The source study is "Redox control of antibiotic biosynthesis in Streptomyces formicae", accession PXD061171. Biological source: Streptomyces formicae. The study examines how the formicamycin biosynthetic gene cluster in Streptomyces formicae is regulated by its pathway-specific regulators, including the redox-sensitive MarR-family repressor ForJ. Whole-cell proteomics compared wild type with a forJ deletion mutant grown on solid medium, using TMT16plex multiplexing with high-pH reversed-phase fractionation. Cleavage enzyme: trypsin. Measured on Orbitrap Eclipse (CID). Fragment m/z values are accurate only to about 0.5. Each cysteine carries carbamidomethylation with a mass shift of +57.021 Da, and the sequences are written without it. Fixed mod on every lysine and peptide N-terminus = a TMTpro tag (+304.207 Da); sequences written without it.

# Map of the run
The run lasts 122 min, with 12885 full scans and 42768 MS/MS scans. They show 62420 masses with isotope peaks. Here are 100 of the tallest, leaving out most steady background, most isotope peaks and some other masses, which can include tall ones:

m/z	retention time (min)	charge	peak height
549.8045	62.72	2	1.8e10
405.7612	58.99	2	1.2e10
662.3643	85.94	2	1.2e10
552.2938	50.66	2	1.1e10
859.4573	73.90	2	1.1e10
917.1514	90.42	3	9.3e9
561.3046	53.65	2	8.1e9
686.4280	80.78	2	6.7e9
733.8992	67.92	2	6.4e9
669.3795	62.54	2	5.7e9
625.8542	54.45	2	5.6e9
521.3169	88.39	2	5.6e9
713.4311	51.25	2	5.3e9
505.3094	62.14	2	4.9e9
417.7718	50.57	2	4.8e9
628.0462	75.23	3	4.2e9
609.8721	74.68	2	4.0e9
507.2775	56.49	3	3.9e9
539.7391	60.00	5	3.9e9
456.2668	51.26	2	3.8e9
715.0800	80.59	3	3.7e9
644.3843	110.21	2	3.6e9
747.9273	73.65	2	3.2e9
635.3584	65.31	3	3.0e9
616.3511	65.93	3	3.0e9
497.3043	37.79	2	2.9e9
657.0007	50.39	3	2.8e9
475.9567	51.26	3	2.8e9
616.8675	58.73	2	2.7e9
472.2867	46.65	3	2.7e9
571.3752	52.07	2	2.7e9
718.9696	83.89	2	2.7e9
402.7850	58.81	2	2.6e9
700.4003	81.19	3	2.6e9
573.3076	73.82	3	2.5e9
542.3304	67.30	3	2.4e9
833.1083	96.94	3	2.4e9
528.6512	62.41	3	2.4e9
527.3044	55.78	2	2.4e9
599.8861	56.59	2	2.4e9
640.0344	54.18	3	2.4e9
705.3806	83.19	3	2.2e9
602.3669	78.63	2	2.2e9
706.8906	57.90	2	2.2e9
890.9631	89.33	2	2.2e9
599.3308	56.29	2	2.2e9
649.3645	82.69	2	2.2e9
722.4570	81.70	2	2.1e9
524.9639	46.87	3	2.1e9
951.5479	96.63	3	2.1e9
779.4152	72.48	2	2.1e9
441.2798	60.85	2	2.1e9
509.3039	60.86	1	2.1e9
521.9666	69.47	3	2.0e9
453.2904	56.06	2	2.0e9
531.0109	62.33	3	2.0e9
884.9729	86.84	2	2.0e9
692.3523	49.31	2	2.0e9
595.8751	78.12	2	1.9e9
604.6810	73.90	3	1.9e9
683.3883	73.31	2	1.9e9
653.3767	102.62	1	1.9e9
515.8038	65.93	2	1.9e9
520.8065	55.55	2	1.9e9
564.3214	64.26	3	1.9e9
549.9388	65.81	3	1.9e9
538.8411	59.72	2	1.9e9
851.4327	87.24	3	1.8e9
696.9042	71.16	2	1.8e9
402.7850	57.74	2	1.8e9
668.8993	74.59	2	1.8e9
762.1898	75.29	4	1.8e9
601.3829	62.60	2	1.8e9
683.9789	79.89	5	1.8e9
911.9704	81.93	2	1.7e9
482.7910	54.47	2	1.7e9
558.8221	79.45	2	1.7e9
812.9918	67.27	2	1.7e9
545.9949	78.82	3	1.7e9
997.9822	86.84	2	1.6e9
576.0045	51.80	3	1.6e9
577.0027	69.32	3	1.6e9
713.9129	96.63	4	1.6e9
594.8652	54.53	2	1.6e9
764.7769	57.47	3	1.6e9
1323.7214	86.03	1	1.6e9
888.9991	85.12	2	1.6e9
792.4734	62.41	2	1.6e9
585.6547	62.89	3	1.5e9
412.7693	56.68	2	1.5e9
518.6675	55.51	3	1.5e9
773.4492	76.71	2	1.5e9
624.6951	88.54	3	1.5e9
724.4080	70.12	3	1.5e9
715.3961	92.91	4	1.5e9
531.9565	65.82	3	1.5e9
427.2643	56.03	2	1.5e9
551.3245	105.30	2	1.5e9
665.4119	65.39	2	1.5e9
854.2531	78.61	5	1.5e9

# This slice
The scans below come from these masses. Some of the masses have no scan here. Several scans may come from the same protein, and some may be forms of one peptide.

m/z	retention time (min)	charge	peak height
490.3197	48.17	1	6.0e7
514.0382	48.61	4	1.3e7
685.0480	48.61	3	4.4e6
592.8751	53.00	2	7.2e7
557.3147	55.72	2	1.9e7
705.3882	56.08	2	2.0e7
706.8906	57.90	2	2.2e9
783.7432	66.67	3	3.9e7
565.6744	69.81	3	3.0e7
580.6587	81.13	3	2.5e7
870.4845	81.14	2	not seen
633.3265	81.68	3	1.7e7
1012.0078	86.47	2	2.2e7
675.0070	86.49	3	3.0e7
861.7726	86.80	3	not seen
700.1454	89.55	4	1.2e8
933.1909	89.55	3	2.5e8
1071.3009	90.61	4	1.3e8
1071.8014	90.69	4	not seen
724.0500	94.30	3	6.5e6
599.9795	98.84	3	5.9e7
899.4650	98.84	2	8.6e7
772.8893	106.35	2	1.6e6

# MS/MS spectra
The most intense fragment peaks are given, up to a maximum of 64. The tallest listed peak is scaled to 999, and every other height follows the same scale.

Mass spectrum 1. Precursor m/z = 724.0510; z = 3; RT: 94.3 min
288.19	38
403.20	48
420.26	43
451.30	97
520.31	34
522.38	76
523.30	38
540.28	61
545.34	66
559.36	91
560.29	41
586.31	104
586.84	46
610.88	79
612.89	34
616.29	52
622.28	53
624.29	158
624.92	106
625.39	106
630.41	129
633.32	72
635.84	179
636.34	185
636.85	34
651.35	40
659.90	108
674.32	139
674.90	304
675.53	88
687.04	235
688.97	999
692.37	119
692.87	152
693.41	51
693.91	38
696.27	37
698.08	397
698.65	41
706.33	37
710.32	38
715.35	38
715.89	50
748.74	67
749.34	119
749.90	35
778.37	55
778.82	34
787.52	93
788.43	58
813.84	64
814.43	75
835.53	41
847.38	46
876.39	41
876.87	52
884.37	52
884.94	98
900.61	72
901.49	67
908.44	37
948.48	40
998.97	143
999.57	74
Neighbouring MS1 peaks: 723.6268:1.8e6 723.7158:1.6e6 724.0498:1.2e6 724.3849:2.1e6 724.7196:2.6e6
Best hit: FYDPTEGGVLLDGVDLR (0.90)
Protein: Methionine ABC transporter ATP-binding protein (KY5_5588c, A0A291QGF8)
Labelled peaks: y2 (288.19), y3 (403.20), y5 (559.36), y6 (674.32), y7 (787.52), y9 (999.57), b8++ (586.31), b9++ (635.84), b10++ (692.37), b11++ (749.34), b14++ (884.94), b16++ (998.97), y5 isotope (560.29), y7 isotope (788.43)

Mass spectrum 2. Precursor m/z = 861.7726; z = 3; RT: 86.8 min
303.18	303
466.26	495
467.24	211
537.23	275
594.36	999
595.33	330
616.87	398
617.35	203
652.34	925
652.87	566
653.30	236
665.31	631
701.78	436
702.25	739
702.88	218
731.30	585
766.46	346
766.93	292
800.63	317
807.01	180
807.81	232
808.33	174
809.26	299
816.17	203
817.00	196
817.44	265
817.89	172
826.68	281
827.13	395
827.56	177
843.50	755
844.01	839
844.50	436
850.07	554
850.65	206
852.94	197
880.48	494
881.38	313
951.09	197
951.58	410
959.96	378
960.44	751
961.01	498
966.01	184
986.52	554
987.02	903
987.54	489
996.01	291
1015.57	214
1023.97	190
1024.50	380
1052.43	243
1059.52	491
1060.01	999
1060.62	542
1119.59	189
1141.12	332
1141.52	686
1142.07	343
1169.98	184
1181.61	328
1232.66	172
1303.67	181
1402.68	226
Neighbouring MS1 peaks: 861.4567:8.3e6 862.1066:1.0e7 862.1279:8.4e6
Best hit: ISCPELDLAVETANTAGAYGAR (0.99)
Protein: Galactokinase (galK, A0A291QA35)
Labelled peaks: y3 (303.18), y4 (466.26), y5 (537.23), y6 (594.36), y8 (766.46), y9 (880.48), y10 (951.58), y11 (1052.43), y12 (1181.61), b7 (1119.59), b8 (1232.66), b9 (1303.67), b10 (1402.68), b13++ (852.94), b17++ (1024.50), b18++ (1060.01), b19++ (1141.52), b20++ (1169.98), b13-H2O++ (843.50), y7 or b3 (665.31), b15-H2O++ or y19-H2O++ (951.09), y19++ or b15++ (959.96), b6-H2O or b16-H2O++ (986.52), y4 isotope (467.24), y6 isotope (595.33), y9 isotope (881.38)

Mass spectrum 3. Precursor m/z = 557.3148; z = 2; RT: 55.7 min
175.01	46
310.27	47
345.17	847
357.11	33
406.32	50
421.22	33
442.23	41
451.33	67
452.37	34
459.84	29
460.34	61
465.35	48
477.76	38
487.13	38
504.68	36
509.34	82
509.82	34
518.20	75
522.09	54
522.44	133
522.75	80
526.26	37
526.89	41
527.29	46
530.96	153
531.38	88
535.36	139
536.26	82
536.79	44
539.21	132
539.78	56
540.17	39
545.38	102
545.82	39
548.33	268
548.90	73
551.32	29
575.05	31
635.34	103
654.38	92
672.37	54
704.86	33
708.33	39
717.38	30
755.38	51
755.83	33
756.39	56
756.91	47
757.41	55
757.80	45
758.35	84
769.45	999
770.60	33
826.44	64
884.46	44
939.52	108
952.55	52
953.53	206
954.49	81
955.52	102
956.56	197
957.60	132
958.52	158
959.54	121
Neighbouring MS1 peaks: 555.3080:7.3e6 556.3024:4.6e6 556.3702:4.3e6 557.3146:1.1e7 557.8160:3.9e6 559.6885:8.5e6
Best hit: TFTDGLR (0.80)
Protein: Kinase protein (KY5_6289, A0A291QIF5), if the peptide is right
Labelled peaks: y1 (175.01), y3 (345.17), y4 (460.34), y6 (708.33), b1 (406.32), b3 (654.38), b4 (769.45), b5 (826.44), b6 (939.52), y4-H2O (442.23), b2-H2O (535.36), p-H2O++ (548.33), b4 isotope (770.60)

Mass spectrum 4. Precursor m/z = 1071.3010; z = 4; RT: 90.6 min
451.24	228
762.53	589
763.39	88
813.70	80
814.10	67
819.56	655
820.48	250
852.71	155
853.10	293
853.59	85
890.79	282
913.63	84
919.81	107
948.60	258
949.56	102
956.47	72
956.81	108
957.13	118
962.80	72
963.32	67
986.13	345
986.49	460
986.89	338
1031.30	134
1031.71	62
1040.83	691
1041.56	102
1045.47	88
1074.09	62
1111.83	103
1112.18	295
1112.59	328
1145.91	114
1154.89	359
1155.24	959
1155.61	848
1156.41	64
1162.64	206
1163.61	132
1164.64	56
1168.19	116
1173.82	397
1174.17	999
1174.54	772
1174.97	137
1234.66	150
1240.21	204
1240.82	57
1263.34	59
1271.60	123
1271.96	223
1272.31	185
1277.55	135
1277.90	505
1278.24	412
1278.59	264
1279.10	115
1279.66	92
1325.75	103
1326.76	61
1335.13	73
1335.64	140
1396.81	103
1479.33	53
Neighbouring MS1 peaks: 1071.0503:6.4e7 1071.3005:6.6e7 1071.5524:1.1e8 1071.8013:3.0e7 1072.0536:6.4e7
Best hit: VLDSAIANAAHNYDHSDASSLVISEAYVDEGPTLK via the M+1 peak (0.85)
Protein: Large ribosomal subunit protein uL22 (rplV, A0A291QE21)
Labelled peaks: y1 (451.24), y4 (762.53), y5 (819.56), y6 (948.60), y8 (1162.64), y9 (1325.75), y10 (1396.81), b22++ (1278.59), b22+++ (853.10), b23++ (1335.64), b23+++ (890.79), b24+++ (919.81), b25+++ (962.80), b26+++ (986.49), b29+++ (1112.18), b30+++ (1155.24), b31+++ (1174.17), b33+++ (1240.21), b34+++ (1277.90), y4 isotope (763.39), y5 isotope (820.48), y6 isotope (949.56), y8 isotope (1163.61), y9 isotope (1326.76)

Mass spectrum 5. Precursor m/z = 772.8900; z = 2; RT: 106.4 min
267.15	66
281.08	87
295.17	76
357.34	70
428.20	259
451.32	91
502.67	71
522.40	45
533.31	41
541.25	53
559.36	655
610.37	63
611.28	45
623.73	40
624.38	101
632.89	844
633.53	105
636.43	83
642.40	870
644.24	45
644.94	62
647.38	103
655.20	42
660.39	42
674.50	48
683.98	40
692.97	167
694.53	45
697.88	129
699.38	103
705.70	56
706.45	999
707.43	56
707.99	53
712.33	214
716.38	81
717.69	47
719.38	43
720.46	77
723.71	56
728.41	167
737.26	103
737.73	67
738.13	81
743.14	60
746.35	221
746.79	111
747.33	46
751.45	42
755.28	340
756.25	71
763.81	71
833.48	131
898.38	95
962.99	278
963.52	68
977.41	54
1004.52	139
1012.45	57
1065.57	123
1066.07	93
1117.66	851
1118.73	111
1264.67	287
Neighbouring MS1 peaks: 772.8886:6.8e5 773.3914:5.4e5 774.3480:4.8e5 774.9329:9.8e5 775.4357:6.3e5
Best hit: DINWGNIFFD (0.99)
Protein: Kinase protein (KY5_6289, A0A291QIF5)
Labelled peaks: y2 (281.08), y3 (428.20), y4 (541.25), y5 (655.20), y6 (712.33), y7 (898.38), y8 (1012.45), b2 (533.31), b3 (647.38), b4 (833.48), b6 (1004.52), b7 (1117.66), b8 (1264.67), b7 isotope (1118.73)

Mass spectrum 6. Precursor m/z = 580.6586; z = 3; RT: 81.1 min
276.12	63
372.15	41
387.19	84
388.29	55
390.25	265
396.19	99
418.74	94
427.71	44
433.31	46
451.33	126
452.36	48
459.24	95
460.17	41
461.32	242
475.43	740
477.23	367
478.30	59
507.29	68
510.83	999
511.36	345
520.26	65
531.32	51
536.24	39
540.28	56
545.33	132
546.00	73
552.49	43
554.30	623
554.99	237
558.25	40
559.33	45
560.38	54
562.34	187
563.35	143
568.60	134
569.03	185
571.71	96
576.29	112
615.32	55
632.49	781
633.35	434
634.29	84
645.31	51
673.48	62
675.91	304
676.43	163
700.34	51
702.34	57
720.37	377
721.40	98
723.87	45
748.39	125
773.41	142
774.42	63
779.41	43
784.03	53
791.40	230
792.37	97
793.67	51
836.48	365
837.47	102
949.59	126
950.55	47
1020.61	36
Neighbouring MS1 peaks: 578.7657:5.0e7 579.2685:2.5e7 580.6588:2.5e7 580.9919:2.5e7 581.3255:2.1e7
Best hit: VIDFGIASGVSNTR (0.99)
Protein: PQQ-binding-like beta-propeller repeat protein (J4032_33715, A0ABY3WSZ0)
Labelled peaks: y2 (276.12), y3 (390.25), y4 (477.23), y5 (576.29), y6 (633.35), y7 (720.37), y8 (791.40), y8++ (396.19), y11++ (554.99), b4 (779.41), b5 (836.48), b5++ (418.74), b6 (949.59), b6++ (475.43), b7 (1020.61), b7++ (510.83), b8++ (554.30), b11++ (675.91), y3-H2O (372.15), y4-H2O (459.24), y5-H2O (558.25), y5-NH3 (559.33), y6-H2O (615.32), y7-H2O (702.34), y8-H2O (773.41), y8-H2O++ (387.19), b8-H2O++ (545.33), b12-H2O++ (723.87), b10++ or b3 (632.49), y4 isotope (478.30), y6 isotope (634.29), y7 isotope (721.40), y8-H2O isotope (774.42), y8 isotope (792.37), b5 isotope (837.47), b6 isotope (950.55)

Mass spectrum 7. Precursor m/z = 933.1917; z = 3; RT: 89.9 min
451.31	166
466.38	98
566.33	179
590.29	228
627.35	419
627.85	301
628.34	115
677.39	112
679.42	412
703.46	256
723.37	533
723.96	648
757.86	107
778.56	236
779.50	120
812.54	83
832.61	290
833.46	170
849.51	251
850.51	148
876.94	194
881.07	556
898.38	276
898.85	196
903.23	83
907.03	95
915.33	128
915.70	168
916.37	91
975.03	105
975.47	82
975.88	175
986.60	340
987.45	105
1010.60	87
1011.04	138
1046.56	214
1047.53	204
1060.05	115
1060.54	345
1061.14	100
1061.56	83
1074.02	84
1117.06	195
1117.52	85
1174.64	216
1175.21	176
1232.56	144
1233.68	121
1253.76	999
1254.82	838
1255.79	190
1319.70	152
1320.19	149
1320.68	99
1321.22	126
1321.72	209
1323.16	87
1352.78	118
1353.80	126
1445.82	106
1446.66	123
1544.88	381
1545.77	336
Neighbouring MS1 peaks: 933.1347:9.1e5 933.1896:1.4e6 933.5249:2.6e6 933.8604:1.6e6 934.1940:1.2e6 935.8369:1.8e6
Best hit: DAVIEVDGENVVPAVHAVLDK (0.99)
Protein: Glucose-6-phosphate isomerase (pgi, A0A291Q622)
Labelled peaks: y1 (451.31), y2 (566.33), y3 (679.42), y4 (778.56), y5 (849.51), y6 (986.60), y9 (1253.76), y9++ (627.35), y10 (1352.78), y10++ (677.39), b3 (590.29), b4 (703.46), b7 (1046.56), b9 (1232.56), b11 (1445.82), b11++ (723.37), b12 (1544.88), b17++ (1010.60), b18++ (1060.54), b13-H2O++ (812.54), b5 or y5-NH3 (832.61), y4 isotope (779.50), y5 isotope (850.51), y6 isotope (987.45), b9 isotope (1233.68), y9 isotope (1254.82), b12 isotope (1545.77)

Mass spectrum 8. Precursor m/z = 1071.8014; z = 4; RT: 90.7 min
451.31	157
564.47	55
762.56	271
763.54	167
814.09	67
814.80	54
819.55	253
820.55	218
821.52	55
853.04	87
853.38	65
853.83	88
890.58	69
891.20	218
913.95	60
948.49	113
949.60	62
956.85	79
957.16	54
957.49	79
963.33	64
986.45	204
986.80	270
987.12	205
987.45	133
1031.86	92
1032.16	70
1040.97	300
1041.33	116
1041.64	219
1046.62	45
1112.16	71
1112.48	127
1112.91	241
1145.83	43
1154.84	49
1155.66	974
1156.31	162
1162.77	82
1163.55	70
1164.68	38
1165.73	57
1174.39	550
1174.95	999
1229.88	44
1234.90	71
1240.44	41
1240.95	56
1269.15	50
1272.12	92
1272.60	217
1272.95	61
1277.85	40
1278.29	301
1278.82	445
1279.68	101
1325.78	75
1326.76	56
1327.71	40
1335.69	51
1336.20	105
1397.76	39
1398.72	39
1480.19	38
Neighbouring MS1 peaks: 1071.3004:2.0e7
Best hit: VLDSAIANAAHNYDHSDASSLVISEAYVDEGPTLK via the M+3 peak (0.50) or VLDSAIANAAHN[Deamidated]YDHSDASSLVISEAYVDEGPTLK via the M+2 peak (0.20) or VLDSAIAN[Deamidated]AAHNYDHSDASSLVISEAYVDEGPTLK via the M+2 peak (0.20)
Protein: Large ribosomal subunit protein uL22 (rplV, A0A291QE21)
Labelled peaks (best match): y1 (451.31), y2 (564.47), y4 (762.56), y5 (819.55), y6 (948.49), y8 (1162.77), y9 (1325.78), b22++ (1278.82), b22+++ (853.04), b26+++ (986.45), b31+++ (1174.39), y7-NH3 (1046.62), b27+++ or b17-H2O++ (1040.97), y4 isotope (763.54), y6 isotope (949.60), y9 isotope (1326.76)

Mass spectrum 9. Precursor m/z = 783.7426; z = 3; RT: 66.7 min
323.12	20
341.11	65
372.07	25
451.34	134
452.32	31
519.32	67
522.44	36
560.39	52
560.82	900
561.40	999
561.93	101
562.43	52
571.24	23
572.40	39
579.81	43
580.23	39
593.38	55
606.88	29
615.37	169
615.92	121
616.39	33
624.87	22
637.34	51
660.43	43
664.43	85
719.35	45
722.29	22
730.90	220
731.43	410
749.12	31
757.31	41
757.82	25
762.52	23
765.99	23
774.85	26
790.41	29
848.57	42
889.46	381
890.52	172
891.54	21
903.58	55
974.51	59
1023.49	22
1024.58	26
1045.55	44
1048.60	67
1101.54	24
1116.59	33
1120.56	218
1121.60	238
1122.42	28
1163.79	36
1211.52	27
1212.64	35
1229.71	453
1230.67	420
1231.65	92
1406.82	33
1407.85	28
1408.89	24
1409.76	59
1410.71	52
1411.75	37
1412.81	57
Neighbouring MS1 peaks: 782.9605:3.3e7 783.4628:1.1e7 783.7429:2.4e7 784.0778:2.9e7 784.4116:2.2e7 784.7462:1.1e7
Best hit: QNLTQPDGAPPECWK (0.99)
Protein: Kinase protein (KY5_6289, A0A291QIF5)
Labelled peaks: y1 (451.34), y2 (637.34), y5 (1023.49), y6 (1120.56), y6++ (560.82), y8++ (624.87), y10++ (730.90), b3 (660.43), b5 (889.46), b7 (1101.54), b8++ (579.81), b9 (1229.71), b9++ (615.37), a2 (519.32), y1 isotope (452.32), b5 isotope (890.52), b9 isotope (1230.67)

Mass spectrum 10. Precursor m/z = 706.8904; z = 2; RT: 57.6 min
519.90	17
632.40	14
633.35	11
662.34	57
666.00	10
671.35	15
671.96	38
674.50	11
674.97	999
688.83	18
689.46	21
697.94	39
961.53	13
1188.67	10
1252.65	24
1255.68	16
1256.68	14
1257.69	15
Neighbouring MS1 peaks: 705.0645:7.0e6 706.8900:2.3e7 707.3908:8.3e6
Best hit: M[Oxidation]LSESGVTLR (0.60)
Protein: Transcriptional regulator (KY5_1756c, A0A291Q5R2), if the peptide is right
Labelled peaks: p-H2O++ (697.94)

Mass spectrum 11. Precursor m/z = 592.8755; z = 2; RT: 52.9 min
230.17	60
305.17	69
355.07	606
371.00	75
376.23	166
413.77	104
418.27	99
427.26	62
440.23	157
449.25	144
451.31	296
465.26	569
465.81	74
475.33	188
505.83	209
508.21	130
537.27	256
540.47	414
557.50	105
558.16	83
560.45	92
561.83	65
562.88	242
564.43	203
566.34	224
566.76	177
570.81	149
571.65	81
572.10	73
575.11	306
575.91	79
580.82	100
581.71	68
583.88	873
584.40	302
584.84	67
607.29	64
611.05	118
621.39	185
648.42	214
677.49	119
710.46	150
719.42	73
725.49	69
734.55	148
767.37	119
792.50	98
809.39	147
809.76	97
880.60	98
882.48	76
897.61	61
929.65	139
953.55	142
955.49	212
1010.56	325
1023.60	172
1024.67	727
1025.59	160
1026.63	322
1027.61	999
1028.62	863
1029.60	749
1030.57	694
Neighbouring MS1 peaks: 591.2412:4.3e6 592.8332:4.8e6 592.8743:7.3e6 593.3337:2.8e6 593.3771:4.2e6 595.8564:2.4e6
Best hit: AVLHTALR (0.95)
Protein: Glucose-6-phosphate isomerase (pgi, A0A291Q622)
Labelled peaks: y6 (710.46), y7 (809.39), b1 (376.23), b2 (475.33), b4 (725.49), b6 (897.61), b7 (1010.56), y7-NH3 (792.50), a3 (560.45), p-H2O++ (583.88)

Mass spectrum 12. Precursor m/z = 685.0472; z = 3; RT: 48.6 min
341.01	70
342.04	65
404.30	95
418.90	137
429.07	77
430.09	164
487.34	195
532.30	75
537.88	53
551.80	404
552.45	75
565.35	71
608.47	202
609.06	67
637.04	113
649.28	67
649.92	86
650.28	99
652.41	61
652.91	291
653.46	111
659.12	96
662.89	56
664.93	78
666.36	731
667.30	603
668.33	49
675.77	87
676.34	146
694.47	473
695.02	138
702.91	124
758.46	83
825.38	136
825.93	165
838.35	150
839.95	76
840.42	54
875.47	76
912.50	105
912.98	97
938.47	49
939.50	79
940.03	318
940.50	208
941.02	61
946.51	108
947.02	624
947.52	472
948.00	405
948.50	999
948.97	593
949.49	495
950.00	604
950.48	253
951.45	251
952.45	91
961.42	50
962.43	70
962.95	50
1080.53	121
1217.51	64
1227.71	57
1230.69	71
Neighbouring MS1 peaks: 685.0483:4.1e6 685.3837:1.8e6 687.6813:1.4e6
Best hit: VKHELGDGAYAER (0.99)
Protein: Galactokinase (galK, A0A291QA35)
Labelled peaks: y6 (666.36), y8 (838.35), y10 (1080.53), y11 (1217.51), y12++ (825.93), b1 (404.30), b2++ (418.90), b3++ (487.34), b4++ (551.80), b5++ (608.47), b6++ (637.04), b7++ (694.47), b9++ (758.46), b10++ (839.95), b11++ (875.47), b12++ (940.03), y6-NH3 (649.28)

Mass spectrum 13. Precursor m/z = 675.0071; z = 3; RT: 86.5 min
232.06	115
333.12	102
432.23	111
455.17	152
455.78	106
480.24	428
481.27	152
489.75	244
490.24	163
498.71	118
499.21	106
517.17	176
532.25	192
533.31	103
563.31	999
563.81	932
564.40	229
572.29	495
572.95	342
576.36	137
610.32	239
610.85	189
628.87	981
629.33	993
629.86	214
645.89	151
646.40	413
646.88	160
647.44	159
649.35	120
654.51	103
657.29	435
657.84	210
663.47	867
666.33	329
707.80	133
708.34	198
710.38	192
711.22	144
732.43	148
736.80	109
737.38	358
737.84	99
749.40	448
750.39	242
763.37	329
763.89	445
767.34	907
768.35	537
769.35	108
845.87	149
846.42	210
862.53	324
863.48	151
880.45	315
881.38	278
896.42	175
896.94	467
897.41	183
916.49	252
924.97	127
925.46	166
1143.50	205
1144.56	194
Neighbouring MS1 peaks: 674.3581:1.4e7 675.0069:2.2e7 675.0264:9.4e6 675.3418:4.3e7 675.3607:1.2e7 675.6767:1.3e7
Best hit: DFVNESFIGTEFTGR (0.99)
Protein: 4-hydroxyproline epimerase (KY5_6953c, A0A291QJT1)
Labelled peaks: y2 (232.06), y3 (333.12), y4 (480.24), y6 (710.38), y7 (767.34), y8 (880.45), b3 (666.33), b7 (1143.50), b7++ (572.29), b8++ (628.87), b9++ (657.29), b10++ (708.34), b12++ (846.42), b13++ (896.94), b14++ (924.97), b7-H2O++ (563.31), b11-H2O++ or b4-NH3 (763.37), y4 isotope (481.27), y7 isotope (768.35)

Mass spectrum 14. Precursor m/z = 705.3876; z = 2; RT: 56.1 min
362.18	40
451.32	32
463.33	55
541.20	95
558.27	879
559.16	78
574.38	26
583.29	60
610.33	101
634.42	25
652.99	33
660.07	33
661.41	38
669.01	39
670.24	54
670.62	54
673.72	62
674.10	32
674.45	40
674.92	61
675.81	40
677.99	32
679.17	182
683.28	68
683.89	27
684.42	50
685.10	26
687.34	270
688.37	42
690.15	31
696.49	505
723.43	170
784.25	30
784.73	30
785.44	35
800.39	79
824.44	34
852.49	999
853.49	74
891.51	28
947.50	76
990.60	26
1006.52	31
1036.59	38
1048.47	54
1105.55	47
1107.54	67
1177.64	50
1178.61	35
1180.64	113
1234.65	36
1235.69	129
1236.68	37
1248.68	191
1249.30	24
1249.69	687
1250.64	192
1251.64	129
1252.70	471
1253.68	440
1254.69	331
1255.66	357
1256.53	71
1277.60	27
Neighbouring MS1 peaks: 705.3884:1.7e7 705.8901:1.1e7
Best hit: GTFIEPSAQR (0.99)
Protein: Putative GntR-family transcriptional regulator (KY5_1582, A0A291Q4A7)
Labelled peaks: y5 (558.27), y6 (687.34), y7 (800.39), y8 (947.50), y9 (1048.47), b1 (362.18), b2 (463.33), b3 (610.33), b4 (723.43), b5 (852.49), b7 (1036.59), b8 (1107.54), b9 (1235.69), y5-NH3 (541.20), y6-NH3 (670.24), a5 (824.44), p-H2O++ (696.49), y5 isotope (559.16), y6 isotope (688.37), b5 isotope (853.49), b9 isotope (1236.68)

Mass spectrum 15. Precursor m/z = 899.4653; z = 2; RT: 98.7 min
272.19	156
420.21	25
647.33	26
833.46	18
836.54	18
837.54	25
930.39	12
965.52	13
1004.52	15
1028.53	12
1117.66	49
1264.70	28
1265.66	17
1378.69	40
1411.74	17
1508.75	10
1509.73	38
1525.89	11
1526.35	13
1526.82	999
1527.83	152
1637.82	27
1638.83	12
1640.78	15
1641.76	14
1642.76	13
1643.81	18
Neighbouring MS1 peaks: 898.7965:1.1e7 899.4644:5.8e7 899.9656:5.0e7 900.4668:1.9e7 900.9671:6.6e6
Compared with scan 5, this peptide measures about 253.15 Da heavier. Recurring here: scan 5's b3, b4, b6, b7 and b8.
Best hit: DINWGNIFFDPR (0.99)
Protein: Kinase protein (KY5_6289, A0A291QIF5)
Labelled peaks: y2 (272.19), y11 (1378.69), b1 (420.21), b3 (647.33), b4 (833.46), b6 (1004.52), b7 (1117.66), b8 (1264.70), b9 (1411.74), b10 (1526.82), b10-H2O (1508.75), b10-NH3 (1509.73), b10 isotope (1527.83)

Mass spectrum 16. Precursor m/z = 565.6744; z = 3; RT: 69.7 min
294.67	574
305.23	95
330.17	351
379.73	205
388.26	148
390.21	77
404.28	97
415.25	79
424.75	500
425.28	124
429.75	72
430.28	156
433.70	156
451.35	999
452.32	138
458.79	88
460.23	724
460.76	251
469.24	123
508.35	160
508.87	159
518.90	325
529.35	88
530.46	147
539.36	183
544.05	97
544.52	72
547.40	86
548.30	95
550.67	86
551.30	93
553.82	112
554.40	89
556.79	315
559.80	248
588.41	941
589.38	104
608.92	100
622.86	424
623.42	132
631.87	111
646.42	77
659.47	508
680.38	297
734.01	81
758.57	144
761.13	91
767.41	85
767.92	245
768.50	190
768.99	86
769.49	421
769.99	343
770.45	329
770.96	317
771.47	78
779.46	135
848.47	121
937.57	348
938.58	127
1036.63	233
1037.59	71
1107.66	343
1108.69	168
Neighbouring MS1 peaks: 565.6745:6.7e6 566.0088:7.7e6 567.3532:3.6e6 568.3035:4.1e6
Best hit: VFEVSAVAHK (0.99)
Protein: GTPase Obg (obg, A0A291Q7Q6)
Labelled peaks: y1 (451.35), y2 (588.41), y2++ (294.67), y3 (659.47), y3++ (330.17), y4 (758.57), y4++ (379.73), y5++ (415.25), y6++ (458.79), y7++ (508.35), y9++ (646.42), b1 (404.28), b2 (551.30), b3 (680.38), b4 (779.46), b4++ (390.21), b5++ (433.70), b6 (937.57), b6++ (469.24), b7 (1036.63), b7++ (518.90), b8 (1107.66), b8++ (554.40), b9++ (622.86), b5-H2O (848.47), b5-H2O++ (424.75), b6-H2O++ (460.23), p-H2O+++ (559.80), y1 isotope (452.32), y2 isotope (589.38), b6 isotope (938.58), b7 isotope (1037.59), b8 isotope (1108.69)

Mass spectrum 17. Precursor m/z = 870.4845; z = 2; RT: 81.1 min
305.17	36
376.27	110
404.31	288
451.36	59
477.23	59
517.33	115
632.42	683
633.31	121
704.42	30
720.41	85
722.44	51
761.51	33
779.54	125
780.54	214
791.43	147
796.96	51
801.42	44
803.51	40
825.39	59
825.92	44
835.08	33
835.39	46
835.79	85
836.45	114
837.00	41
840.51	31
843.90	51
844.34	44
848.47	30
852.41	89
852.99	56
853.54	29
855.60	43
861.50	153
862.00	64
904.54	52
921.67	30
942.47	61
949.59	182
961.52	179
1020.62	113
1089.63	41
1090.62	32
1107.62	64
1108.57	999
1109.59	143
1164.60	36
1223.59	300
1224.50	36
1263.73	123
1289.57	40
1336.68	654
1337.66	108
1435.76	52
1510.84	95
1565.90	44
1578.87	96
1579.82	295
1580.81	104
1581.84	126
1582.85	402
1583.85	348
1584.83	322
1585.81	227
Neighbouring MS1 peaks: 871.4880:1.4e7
The same neutral mass as scan 6, at another charge and at about the same time. The peaks in common include scan 6's b4, b5, b6, b7, y4, y6, y7 and y8.
Best hit: VIDFGIASGVSNTR (0.99)
Protein: PQQ-binding-like beta-propeller repeat protein (J4032_33715, A0ABY3WSZ0)
Labelled peaks: y4 (477.23), y6 (633.31), y7 (720.41), y8 (791.43), y9 (904.54), y10 (961.52), y11 (1108.57), y12 (1223.59), y13 (1336.68), b1 (404.31), b2 (517.33), b3 (632.42), b4 (779.54), b5 (836.45), b6 (949.59), b7 (1020.62), b8 (1107.62), b9 (1164.60), b10 (1263.73), b13 (1565.90), b4-H2O (761.51), b8-H2O (1089.63), a1 (376.27), a6 (921.67), p-H2O++ (861.50), y11 isotope (1109.59), y12 isotope (1224.50), y13 isotope (1337.66)

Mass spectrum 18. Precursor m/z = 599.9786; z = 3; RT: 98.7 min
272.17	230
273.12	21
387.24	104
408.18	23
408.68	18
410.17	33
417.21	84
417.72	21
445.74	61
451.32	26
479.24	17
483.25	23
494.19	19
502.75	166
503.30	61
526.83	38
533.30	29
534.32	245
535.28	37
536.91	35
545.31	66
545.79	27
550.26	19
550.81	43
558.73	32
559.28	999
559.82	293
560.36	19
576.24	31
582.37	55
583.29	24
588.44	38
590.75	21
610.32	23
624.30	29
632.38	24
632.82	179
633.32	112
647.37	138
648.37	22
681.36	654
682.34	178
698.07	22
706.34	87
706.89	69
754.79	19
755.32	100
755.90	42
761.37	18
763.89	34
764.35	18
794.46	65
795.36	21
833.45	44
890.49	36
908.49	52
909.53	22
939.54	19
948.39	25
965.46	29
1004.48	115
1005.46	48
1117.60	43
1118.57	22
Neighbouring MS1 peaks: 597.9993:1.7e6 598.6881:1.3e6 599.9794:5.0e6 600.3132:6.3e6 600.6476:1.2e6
The same neutral mass as scan 15, at another charge and at about the same time. Shared peaks include that scan's b3, b4, b6, b7 and y2.
Best hit: DINWGNIFFDPR (0.99)
Protein: Kinase protein (KY5_6289, A0A291QIF5)
Labelled peaks: y2 (272.17), y3 (387.24), y4 (534.32), y5 (681.36), y6 (794.46), y7 (908.49), y8 (965.46), y8++ (483.25), y9++ (576.24), b2 (533.30), b3 (647.37), b4 (833.45), b4++ (417.21), b5 (890.49), b6 (1004.48), b6++ (502.75), b7 (1117.60), b7++ (559.28), b8++ (632.82), b9++ (706.34), b10++ (763.89), b10-H2O++ or b10-NH3++ (755.32), y4 isotope (535.28), b3 isotope (648.37), y5 isotope (682.34), y6 isotope (795.36), y7 isotope (909.53), b6 isotope (1005.46), b7 isotope (1118.57)

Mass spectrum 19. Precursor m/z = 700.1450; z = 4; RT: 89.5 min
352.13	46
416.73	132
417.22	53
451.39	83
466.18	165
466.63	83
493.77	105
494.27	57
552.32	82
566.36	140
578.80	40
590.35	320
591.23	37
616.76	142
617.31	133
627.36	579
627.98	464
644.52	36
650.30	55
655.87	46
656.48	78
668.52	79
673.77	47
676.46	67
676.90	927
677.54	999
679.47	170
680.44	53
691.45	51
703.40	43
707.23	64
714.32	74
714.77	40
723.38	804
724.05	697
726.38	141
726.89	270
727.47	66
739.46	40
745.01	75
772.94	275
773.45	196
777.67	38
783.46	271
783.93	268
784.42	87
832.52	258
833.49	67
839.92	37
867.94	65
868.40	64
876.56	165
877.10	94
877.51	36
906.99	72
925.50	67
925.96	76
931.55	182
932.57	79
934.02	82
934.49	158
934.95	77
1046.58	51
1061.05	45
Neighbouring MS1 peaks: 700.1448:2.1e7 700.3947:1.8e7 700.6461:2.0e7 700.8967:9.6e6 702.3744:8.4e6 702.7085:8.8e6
Same neutral mass as scan 7, at another charge and at about the same time. The peaks in common include scan 7's b4, b7, b11++, y1, y2, y3, y9++ and y10++.
Best hit: DAVIEVDGENVVPAVHAVLDK (0.99)
Protein: Glucose-6-phosphate isomerase (pgi, A0A291Q622)
Labelled peaks: y1 (451.39), y2 (566.36), y3 (679.47), y6++ (493.77), y9++ (627.36), y10++ (676.90), y11++ (726.89), y12++ (783.46), y14++ (876.56), y15++ (934.49), b3 (590.35), b4 (703.40), b5 (832.52), b6 (931.55), b7 (1046.58), b8++ (552.32), b11++ (723.38), b12++ (772.94), b3 isotope (591.23), y3 isotope (680.44), b5 isotope (833.49), b6 isotope (932.57)

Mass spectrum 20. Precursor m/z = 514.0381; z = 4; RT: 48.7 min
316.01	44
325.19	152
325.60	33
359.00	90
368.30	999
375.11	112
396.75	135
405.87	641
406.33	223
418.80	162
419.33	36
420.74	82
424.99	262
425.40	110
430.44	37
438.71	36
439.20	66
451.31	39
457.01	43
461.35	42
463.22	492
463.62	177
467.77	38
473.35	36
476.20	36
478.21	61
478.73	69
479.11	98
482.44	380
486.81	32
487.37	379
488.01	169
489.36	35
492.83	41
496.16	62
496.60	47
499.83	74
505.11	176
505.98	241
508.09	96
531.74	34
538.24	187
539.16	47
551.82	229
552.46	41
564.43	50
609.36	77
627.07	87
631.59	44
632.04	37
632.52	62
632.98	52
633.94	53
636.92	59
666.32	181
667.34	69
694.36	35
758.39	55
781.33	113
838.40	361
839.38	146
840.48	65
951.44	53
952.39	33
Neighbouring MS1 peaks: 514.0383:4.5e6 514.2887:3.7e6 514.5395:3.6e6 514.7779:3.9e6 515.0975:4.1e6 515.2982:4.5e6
Same neutral mass as scan 12, at another charge and at about the same time. Recurring here: scan 12's b2++, b3++, b4++, b6++, b7++, b9++, y6 and y8.
Best hit: VKHELGDGAYAER (0.99)
Protein: Galactokinase (galK, A0A291QA35)
Labelled peaks: y3 (375.11), y4 (538.24), y6 (666.32), y7 (781.33), y8 (838.40), y9 (951.44), y9++ (476.20), b2++ (418.80), b3++ (487.37), b4++ (551.82), b6++ (636.92), b6+++ (424.99), b7++ (694.36), b7+++ (463.22), b8+++ (482.44), b9++ (758.39), b9+++ (505.98), b12+++ (627.07), y4 isotope (539.16), y6 isotope (667.34), y8 isotope (839.38), y9 isotope (952.39)

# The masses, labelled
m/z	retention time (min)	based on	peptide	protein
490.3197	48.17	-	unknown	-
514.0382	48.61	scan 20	VKHELGDGAYAER	galK
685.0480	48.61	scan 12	VKHELGDGAYAER	galK
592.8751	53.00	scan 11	AVLHTALR	pgi
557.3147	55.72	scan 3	TFTDGLR (uncertain)	Kinase protein (A0A291QIF5), if the peptide is right
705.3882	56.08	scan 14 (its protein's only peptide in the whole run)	GTFIEPSAQR	Putative GntR-family transcriptional regulator (A0A291Q4A7) (rests on one peptide)
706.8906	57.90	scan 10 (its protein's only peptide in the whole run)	M[Oxidation]LSESGVTLR (uncertain)	Transcriptional regulator (A0A291Q5R2), if the peptide is right (rests on one peptide)
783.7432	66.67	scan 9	QNLTQPDGAPPECWK	Kinase protein (A0A291QIF5)
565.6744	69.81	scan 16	VFEVSAVAHK	obg
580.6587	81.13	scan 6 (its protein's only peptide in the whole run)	VIDFGIASGVSNTR	PQQ-binding-like beta-propeller repeat protein (A0ABY3WSZ0) (rests on one peptide)
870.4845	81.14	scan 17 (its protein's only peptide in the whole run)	VIDFGIASGVSNTR	PQQ-binding-like beta-propeller repeat protein (A0ABY3WSZ0) (rests on one peptide)
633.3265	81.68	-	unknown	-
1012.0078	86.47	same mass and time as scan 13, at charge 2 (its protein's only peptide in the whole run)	DFVNESFIGTEFTGR	4-hydroxyproline epimerase (A0A291QJT1) (rests on one peptide)
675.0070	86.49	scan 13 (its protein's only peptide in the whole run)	DFVNESFIGTEFTGR	4-hydroxyproline epimerase (A0A291QJT1) (rests on one peptide)
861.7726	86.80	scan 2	ISCPELDLAVETANTAGAYGAR	galK
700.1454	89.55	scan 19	DAVIEVDGENVVPAVHAVLDK	pgi
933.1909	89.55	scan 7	DAVIEVDGENVVPAVHAVLDK	pgi
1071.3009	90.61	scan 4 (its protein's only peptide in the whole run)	VLDSAIANAAHNYDHSDASSLVISEAYVDEGPTLK via the M+1 peak	rplV (rests on one peptide)
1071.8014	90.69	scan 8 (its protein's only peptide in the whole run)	VLDSAIANAAHNYDHSDASSLVISEAYVDEGPTLK via the M+3 peak (uncertain)	rplV (rests on one peptide)
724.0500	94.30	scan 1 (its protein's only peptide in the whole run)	FYDPTEGGVLLDGVDLR	Methionine ABC transporter ATP-binding protein (A0A291QGF8) (rests on one peptide)
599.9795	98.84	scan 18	DINWGNIFFDPR	Kinase protein (A0A291QIF5)
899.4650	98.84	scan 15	DINWGNIFFDPR	Kinase protein (A0A291QIF5)
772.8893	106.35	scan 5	DINWGNIFFD	Kinase protein (A0A291QIF5)

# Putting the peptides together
- Scans 2, 12 and 20: 2 peptides of Galactokinase (galK, A0A291QA35). These scans cover residues 216-228 and 310-331 of its 384 residues.
- Scans 5, 9, 15 and 18: 3 peptides of Kinase protein (KY5_6289, A0A291QIF5). These scans cover residues 147-158 and 322-336 of its 449 residues. Scan 3 may belong here too.
- Scans 7, 11 and 19: 2 peptides of Glucose-6-phosphate isomerase (pgi, A0A291Q622). These scans cover residues 97-104 and 108-128 of its 550 residues.